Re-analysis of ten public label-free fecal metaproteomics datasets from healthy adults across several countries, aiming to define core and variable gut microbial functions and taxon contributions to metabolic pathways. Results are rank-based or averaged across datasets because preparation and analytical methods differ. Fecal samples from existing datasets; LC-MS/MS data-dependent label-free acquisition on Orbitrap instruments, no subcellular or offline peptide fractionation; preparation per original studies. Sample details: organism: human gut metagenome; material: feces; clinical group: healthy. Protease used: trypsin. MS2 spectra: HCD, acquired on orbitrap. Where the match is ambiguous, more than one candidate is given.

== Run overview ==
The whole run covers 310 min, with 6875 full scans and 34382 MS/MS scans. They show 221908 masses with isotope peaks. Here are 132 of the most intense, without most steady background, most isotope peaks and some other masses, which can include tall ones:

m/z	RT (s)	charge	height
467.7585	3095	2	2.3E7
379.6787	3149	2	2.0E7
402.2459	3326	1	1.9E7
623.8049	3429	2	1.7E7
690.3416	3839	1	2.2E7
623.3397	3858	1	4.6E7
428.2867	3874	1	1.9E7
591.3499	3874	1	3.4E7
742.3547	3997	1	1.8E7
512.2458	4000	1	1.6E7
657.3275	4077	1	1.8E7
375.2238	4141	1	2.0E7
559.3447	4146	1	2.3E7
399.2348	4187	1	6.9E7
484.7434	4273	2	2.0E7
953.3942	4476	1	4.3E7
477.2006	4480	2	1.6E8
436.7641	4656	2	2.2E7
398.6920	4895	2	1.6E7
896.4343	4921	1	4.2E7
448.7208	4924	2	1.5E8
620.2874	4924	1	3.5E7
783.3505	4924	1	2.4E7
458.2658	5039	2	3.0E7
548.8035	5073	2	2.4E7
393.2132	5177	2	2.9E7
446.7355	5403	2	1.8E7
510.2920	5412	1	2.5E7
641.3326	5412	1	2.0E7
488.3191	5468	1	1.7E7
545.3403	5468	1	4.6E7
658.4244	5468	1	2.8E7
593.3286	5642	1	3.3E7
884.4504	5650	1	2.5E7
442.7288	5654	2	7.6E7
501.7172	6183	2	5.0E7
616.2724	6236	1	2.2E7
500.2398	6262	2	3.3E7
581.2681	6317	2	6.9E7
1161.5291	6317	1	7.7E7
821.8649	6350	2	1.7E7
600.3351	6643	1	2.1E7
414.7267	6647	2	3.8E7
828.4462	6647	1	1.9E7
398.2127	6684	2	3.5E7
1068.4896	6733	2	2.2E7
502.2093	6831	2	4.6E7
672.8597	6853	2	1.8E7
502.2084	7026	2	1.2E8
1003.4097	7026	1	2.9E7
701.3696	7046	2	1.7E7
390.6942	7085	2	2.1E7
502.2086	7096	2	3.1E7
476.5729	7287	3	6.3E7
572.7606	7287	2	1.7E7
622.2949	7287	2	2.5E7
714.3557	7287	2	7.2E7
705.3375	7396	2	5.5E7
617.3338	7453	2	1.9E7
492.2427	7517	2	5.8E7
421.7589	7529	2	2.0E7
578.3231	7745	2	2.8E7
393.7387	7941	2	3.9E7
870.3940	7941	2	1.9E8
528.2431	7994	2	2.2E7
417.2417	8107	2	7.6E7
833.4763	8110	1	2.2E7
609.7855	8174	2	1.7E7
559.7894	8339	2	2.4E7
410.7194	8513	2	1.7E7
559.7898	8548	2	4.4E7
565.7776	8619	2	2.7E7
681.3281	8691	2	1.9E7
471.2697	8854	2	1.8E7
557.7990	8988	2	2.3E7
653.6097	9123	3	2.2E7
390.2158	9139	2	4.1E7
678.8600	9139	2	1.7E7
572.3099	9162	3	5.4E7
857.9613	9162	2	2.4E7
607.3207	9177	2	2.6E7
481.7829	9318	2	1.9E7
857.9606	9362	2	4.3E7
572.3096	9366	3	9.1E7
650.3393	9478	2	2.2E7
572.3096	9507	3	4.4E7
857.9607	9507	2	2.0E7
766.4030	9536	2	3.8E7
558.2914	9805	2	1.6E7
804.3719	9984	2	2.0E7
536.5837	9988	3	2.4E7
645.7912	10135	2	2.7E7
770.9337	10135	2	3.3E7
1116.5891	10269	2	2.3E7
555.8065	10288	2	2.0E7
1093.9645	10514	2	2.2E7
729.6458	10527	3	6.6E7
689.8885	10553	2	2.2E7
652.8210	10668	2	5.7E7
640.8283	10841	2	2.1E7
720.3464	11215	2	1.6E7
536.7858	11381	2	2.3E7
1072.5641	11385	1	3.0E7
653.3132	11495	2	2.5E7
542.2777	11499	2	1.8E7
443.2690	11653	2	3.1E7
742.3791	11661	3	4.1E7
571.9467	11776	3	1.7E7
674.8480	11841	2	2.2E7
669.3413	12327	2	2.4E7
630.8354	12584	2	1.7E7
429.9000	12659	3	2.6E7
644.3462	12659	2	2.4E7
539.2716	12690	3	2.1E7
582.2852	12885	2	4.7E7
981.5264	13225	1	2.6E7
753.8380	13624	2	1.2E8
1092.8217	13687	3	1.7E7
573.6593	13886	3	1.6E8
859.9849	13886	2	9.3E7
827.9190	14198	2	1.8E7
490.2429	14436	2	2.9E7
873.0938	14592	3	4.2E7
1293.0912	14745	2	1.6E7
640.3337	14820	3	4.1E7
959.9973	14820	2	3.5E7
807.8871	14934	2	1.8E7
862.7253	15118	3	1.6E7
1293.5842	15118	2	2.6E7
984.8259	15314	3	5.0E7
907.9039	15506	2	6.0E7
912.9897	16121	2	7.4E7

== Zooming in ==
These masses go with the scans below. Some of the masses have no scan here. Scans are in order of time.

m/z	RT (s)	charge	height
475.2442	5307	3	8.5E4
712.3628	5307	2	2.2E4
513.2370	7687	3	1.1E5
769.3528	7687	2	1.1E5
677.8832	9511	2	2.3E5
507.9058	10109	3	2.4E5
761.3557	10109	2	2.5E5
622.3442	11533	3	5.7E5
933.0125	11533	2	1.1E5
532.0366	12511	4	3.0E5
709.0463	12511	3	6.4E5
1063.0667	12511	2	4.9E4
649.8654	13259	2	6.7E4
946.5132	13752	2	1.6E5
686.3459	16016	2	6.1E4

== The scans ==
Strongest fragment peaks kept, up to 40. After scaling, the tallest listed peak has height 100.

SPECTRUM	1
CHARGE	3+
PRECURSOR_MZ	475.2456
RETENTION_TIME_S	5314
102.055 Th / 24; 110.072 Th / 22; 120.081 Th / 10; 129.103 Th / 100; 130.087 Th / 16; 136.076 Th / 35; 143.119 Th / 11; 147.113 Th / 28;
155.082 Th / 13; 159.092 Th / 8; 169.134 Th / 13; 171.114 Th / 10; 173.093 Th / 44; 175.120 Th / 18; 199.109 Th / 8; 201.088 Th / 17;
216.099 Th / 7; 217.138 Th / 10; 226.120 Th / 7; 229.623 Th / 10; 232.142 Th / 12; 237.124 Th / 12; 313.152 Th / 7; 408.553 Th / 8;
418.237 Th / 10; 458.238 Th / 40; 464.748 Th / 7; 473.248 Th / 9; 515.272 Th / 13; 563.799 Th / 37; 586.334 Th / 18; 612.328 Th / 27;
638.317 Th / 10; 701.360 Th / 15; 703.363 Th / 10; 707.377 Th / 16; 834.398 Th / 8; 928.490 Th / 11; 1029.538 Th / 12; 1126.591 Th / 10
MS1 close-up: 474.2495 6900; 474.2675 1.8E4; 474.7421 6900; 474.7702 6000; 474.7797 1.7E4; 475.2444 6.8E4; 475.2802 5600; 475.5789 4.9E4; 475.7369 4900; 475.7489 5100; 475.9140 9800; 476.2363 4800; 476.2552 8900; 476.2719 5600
Sequences that fit:
1) AEPPTNLDKPEGR 0.99
Assigned peaks:
102.055	imm E
171.114	int. PT-28
173.093	a2
175.120	y1
199.109	int. PT
201.088	b2
216.099	int. TN
229.623	y4^2+
232.142	y2
313.152	int. PTN
408.553	y11^3+
458.238	y4
464.748	y8^2+
515.272	y9^2+
563.799	y10^2+
586.334	y5
612.328	y11^2+
638.317	int. PPTNLD
701.360	y6
928.490	y8
1029.538	y9
1126.591	y10

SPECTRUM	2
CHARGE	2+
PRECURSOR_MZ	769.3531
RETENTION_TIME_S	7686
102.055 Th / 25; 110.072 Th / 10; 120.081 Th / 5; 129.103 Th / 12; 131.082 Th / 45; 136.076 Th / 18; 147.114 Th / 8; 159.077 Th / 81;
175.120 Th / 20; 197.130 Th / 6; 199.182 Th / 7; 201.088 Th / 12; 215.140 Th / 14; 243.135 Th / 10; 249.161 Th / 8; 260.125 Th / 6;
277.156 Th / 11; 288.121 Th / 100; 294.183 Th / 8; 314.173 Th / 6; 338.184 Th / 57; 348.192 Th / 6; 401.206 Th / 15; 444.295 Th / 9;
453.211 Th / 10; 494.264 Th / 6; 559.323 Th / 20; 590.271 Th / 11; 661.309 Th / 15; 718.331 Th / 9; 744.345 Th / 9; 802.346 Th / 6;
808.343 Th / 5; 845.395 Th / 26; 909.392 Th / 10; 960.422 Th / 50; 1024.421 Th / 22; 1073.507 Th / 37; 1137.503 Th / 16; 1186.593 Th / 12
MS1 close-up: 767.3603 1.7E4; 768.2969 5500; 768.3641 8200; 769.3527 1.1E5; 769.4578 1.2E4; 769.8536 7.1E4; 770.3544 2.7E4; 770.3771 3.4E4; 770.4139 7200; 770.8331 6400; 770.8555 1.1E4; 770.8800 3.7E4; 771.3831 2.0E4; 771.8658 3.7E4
Sequences that fit:
1) SAELLDTM(ox)AHDYR 0.99
Assigned peaks:
102.055	imm E
110.072	imm H
131.082	a2
136.076	imm Y
159.077	b2
175.120	y1
201.088	int. AE
215.140	int. EL-28
243.135	int. EL
260.125	a3
288.121	b3
314.173	int. AEL
338.184	y2
401.206	b4
453.211	y3
590.271	y4
661.309	y5
744.345	y6-64
808.343	y6
845.395	y7-64
909.392	y7
960.422	y8-64
1024.421	y8
1073.507	y9-64
1137.503	y9
1186.593	y10-64

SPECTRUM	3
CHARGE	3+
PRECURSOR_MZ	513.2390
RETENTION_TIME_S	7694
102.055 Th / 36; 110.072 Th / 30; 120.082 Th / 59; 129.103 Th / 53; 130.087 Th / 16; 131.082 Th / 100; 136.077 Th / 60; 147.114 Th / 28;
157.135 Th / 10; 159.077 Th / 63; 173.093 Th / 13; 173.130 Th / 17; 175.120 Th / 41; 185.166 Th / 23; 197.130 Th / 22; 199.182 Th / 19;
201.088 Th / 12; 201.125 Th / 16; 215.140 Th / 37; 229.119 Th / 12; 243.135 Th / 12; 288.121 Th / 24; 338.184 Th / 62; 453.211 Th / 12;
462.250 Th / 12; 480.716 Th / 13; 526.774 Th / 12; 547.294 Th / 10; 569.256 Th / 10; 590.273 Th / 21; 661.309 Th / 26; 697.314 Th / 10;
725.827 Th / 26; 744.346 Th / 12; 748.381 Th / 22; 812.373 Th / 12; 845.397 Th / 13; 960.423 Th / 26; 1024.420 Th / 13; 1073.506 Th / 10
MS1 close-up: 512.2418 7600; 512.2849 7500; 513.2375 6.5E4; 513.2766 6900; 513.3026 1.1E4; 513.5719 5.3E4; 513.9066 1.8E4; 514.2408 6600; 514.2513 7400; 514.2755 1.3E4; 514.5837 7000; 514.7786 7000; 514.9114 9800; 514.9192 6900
The same neutral mass as scan 2, in a different charge state and at about the same time. Recurring here: scan 2's b2, b3, y1, y2, y3, y4, y5 and y8.
Sequences that fit:
1) SAELLDTM(ox)AHDYR 0.99
Assigned peaks:
102.055	imm E
110.072	imm H
131.082	a2
136.077	imm Y
159.077	b2
173.093	int. AE-28
175.120	y1
201.088	int. AE
201.125	int. LD-28
215.140	int. EL-28
229.119	int. LD
243.135	int. EL
288.121	b3
338.184	y2
453.211	y3
569.256	y9^2+
590.273	y4
661.309	y5
744.346	y6-64
845.397	y7-64
960.423	y8-64
1024.420	y8
1073.506	y9-64

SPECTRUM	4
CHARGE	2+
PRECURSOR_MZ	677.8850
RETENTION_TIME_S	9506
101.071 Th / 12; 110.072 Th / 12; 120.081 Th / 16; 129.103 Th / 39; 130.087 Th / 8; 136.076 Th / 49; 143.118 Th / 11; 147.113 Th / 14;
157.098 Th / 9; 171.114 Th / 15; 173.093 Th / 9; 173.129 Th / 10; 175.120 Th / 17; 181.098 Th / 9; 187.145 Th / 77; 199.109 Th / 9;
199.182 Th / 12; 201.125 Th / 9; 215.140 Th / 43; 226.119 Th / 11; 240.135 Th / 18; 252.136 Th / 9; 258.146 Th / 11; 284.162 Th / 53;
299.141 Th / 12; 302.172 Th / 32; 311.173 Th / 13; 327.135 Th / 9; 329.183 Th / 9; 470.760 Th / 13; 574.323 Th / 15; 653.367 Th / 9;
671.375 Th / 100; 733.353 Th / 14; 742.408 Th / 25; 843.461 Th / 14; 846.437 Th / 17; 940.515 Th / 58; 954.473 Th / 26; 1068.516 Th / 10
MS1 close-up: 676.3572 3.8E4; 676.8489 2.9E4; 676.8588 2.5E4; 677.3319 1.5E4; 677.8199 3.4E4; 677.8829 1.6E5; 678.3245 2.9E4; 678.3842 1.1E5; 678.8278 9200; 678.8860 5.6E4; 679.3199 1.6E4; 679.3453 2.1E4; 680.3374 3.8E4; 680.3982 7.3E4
Sequences that fit:
1) TISLPTAPPATGTK 0.99
Assigned peaks:
129.103	y1-18
130.087	y1-17
147.113	y1
171.114	int. PT-28
173.093	int. TA
173.129	int. IS-28
181.098	int. PT-18
187.145	a2
199.109	int. PT
201.125	int. IS
215.140	b2
284.162	b3-18
302.172	b3
470.760	y10^2+
574.323	y6
653.367	y7-18
671.375	y7
742.408	y8
843.461	y9
940.515	y10

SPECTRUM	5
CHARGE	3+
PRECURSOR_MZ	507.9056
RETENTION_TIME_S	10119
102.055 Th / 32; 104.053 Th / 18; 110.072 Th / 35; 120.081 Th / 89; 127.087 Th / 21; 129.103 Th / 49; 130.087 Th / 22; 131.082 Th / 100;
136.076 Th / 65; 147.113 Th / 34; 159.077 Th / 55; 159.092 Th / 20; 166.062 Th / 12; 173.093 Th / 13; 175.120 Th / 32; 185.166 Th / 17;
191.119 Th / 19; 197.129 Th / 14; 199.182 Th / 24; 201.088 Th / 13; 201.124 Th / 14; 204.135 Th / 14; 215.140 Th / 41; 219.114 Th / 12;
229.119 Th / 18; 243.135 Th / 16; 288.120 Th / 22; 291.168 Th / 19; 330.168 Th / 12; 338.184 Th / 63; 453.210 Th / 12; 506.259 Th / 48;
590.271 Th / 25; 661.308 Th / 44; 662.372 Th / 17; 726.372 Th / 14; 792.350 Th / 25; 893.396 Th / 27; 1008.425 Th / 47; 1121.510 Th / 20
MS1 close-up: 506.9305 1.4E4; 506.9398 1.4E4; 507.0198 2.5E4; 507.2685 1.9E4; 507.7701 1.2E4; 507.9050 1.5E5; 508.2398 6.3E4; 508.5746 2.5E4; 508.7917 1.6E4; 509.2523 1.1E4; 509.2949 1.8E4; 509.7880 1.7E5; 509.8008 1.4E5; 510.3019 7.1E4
Relative to scan 2, the neutral mass is about 16.00 Da lighter. Shared peaks include that scan's b2, b3, y1, y2, y3, y4 and y5. Shifted by that mass: scan 2's y6 to 792.350, y7 to 893.396, y8 to 1008.425, y9 to 1121.510.
Sequences that fit:
1) SAELLDTMAHDYR 0.99
Assigned peaks:
102.055	imm E
104.053	imm M
110.072	imm H
131.082	a2
136.076	imm Y
159.077	b2
173.093	int. AE-28
175.120	y1
201.088	int. AE
201.124	int. LD-28
215.140	int. EL-28
229.119	int. LD
243.135	int. EL
288.120	b3
330.168	int. LDT
338.184	y2
453.210	y3
590.271	y4
661.308	y5
792.350	y6
893.396	y7
1008.425	y8
1121.510	y9

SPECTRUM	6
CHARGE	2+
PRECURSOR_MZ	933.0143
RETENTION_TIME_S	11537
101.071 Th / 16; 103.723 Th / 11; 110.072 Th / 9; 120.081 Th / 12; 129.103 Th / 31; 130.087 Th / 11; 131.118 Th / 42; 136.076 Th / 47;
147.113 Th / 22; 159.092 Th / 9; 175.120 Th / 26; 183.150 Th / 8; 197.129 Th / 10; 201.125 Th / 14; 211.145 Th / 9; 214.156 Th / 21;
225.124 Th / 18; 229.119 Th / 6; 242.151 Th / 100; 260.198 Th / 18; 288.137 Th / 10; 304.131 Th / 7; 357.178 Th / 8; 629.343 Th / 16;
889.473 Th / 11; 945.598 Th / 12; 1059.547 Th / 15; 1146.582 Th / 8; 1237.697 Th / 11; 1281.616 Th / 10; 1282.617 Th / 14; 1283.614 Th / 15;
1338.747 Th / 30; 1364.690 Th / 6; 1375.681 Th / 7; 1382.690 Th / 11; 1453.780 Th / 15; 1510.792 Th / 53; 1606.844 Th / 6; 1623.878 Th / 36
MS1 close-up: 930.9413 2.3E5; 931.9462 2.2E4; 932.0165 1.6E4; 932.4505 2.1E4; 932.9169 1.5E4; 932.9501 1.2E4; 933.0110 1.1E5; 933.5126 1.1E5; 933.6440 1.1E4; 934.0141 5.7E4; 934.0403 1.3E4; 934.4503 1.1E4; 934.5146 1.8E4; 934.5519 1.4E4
Sequences that fit:
1) IQIGN(deam)TYEGRPIYVLK 0.99
Assigned peaks:
101.071	imm Q
129.103	y1-18
130.087	y1-17
136.076	imm Y
147.113	y1
183.150	int. PI-28
211.145	int. PI
214.156	a2
225.124	b2-17
242.151	b2
260.198	y2
945.598	y8
1237.697	y10
1338.747	y11
1453.780	y12
1510.792	y13
1606.844	y14-17
1623.878	y14

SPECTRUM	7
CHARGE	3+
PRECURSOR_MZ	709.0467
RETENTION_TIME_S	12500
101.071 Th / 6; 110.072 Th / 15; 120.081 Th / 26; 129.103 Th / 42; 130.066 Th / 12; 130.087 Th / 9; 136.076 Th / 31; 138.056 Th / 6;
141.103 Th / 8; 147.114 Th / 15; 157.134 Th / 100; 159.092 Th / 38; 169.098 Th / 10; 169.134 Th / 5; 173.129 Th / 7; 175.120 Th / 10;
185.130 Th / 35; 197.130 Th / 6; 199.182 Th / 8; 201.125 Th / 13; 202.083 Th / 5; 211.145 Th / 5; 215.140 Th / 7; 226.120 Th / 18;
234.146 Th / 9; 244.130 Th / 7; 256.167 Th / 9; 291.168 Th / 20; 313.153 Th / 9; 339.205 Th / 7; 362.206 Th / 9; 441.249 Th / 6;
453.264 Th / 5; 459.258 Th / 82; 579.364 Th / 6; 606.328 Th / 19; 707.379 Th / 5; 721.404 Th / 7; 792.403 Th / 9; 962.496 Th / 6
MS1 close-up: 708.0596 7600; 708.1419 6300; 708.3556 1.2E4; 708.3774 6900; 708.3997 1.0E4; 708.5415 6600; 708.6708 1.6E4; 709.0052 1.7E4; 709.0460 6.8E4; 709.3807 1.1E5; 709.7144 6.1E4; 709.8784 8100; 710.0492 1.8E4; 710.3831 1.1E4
Sequences that fit:
1) AILDKLHNLNSNWFPAGSK 0.99
Assigned peaks:
110.072	imm H
120.081	imm F
129.103	y1-18
130.087	y1-17
141.103	int. PA-28
147.114	y1
157.134	a2
159.092	imm W
169.098	int. PA
185.130	b2
202.083	int. NS
226.120	int. PAG
234.146	y2
244.130	int. DK
291.168	y3
313.153	int. PAGS
362.206	y4
441.249	y5-18
453.264	b8^2+
459.258	y5
606.328	y6
792.403	y7
962.496	y17-17^2+

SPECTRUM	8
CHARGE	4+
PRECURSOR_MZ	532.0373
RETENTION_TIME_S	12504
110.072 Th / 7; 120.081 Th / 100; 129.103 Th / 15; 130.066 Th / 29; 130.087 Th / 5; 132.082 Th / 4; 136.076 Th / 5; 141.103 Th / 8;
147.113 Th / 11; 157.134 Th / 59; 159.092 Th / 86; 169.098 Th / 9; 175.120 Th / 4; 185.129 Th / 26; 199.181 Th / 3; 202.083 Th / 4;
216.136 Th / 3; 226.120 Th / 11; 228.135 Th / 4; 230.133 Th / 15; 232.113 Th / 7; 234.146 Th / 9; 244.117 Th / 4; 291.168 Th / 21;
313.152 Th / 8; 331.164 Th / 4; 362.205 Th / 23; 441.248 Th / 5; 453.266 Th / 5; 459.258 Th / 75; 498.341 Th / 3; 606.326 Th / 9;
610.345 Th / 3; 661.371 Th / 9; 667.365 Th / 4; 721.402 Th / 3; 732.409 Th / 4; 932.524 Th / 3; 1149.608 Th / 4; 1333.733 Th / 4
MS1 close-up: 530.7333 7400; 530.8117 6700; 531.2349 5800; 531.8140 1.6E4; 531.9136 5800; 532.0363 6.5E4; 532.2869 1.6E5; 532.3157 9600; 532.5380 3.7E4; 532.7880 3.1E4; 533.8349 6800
The same neutral mass as scan 7, in a different charge state and at about the same time. Recurring here: that scan's b2, b8^2+, y1, y2, y3, y4, y5 and y6.
Sequences that fit:
1) AILDKLHNLNSNWFPAGSK 0.99
Assigned peaks:
110.072	imm H
120.081	imm F
129.103	y1-18
130.087	y1-17
141.103	int. PA-28
147.113	y1
157.134	a2
159.092	imm W
169.098	int. PA
185.129	b2
202.083	int. NS
216.136	y2-18
226.120	int. PAG
228.135	int. NL
230.133	y5^2+
234.146	y2
291.168	y3
313.152	int. PAGS
362.205	y4
441.248	y5-18
453.266	b8^2+
459.258	y5
606.326	y6
610.345	b11^2+
667.365	b12^2+
1333.733	b12

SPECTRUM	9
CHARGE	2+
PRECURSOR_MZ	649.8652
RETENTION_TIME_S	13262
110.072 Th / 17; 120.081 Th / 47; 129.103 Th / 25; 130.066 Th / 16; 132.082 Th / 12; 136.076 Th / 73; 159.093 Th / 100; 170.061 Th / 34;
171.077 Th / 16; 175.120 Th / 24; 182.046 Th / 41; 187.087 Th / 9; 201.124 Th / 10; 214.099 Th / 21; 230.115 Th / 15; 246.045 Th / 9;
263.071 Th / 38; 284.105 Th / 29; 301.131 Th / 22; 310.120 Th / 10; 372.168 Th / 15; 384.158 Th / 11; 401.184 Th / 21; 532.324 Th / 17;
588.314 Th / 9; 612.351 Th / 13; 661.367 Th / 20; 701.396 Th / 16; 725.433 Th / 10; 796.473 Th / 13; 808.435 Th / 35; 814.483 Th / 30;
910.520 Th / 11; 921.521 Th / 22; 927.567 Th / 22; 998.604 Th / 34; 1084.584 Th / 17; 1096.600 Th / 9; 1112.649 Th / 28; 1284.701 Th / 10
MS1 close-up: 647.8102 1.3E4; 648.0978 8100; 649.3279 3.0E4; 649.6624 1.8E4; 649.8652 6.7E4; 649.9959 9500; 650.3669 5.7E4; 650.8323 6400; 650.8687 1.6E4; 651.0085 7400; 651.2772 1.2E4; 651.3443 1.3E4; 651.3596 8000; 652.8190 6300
Sequences that fit:
1) WNALLLRNDIA 0.99
Assigned peaks:
159.093	imm W
284.105	b2-17
301.131	b2
372.168	b3
588.314	y5
701.396	y6
796.473	y7-18
814.483	y7
927.567	y8
998.604	y9
1096.600	b9
1112.649	y10

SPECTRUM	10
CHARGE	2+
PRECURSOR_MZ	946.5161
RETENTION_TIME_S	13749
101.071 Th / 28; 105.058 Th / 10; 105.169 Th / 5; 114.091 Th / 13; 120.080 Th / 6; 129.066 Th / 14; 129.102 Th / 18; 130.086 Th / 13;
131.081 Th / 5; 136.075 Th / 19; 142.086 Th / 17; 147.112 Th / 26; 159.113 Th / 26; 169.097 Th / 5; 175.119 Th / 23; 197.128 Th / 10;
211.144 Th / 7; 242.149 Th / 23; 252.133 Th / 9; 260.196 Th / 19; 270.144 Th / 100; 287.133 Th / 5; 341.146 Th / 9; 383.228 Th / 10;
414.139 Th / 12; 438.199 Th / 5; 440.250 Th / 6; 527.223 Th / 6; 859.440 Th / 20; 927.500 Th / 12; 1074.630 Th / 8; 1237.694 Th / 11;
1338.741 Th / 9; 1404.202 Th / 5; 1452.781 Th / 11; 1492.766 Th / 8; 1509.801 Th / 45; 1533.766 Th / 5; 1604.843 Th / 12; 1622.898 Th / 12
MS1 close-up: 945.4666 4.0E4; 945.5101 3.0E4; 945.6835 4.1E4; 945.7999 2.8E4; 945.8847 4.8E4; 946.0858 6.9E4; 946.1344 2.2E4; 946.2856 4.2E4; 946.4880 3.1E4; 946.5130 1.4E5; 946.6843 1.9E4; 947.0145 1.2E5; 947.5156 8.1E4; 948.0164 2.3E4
Compared with scan 6, this peptide measures about 27.00 Da heavier. Shared peaks include scan 6's y1, y2, y10 and y11.
Sequences that fit:
1) (fo)-IQIGNTYEGRPIYVLK 0.85
Assigned peaks:
101.071	imm Q
114.091	a1
129.102	y1-18
130.086	y1-17
136.075	imm Y
142.086	b1
147.112	y1
211.144	int. PI
242.149	a2
252.133	b2-18
260.196	y2
270.144	b2
383.228	b3
440.250	b4
1074.630	y9
1237.694	y10
1338.741	y11
1452.781	y12
1492.766	y13-17
1509.801	y13
1533.766	b13
1622.898	y14

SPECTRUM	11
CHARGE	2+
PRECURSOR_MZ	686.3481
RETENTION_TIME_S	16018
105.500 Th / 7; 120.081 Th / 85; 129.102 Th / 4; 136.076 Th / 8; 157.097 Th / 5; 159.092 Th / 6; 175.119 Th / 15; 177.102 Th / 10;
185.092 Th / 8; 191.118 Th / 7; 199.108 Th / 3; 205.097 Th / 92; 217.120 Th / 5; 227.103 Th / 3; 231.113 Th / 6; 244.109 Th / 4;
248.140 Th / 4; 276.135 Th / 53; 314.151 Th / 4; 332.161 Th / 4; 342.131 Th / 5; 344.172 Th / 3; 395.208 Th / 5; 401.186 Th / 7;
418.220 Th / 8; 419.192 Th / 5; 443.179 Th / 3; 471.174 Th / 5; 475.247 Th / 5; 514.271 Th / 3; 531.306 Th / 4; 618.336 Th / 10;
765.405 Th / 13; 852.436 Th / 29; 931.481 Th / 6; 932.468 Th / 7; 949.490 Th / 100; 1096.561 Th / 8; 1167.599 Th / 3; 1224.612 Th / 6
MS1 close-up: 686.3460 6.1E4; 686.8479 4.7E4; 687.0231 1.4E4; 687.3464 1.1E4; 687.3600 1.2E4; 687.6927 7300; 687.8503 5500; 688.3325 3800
Sequences that fit:
1) FGAFPSFSIGWR 0.99
Assigned peaks:
120.081	imm F
157.097	int. PS-28
159.092	imm W
175.119	y1
177.102	a2
185.092	int. PS
205.097	b2
244.109	int. GW
248.140	a3
276.135	b3
314.151	int. FPS-18
332.161	int. FPS
344.172	y2-17
418.220	y3
419.192	int. PSFS
475.247	y8^2+
531.306	y4
618.336	y5
765.405	y6
852.436	y7
931.481	y8-18
932.468	y8-17
949.490	y8
1096.561	y9
1167.599	y10
1224.612	y11

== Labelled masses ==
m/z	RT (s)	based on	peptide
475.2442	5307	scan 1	AEPPTNLDKPEGR
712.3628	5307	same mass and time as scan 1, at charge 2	AEPPTNLDKPEGR
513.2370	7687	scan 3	SAELLDTM(ox)AHDYR
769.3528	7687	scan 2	SAELLDTM(ox)AHDYR
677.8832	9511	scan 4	TISLPTAPPATGTK
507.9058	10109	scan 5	SAELLDTMAHDYR
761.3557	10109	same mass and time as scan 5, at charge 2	SAELLDTMAHDYR
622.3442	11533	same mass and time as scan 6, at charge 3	IQIGN(deam)TYEGRPIYVLK
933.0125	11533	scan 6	IQIGN(deam)TYEGRPIYVLK
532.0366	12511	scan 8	AILDKLHNLNSNWFPAGSK
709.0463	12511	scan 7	AILDKLHNLNSNWFPAGSK
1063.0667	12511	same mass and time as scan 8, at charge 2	AILDKLHNLNSNWFPAGSK
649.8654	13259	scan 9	WNALLLRNDIA
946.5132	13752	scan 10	(fo)-IQIGNTYEGRPIYVLK
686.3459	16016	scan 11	FGAFPSFSIGWR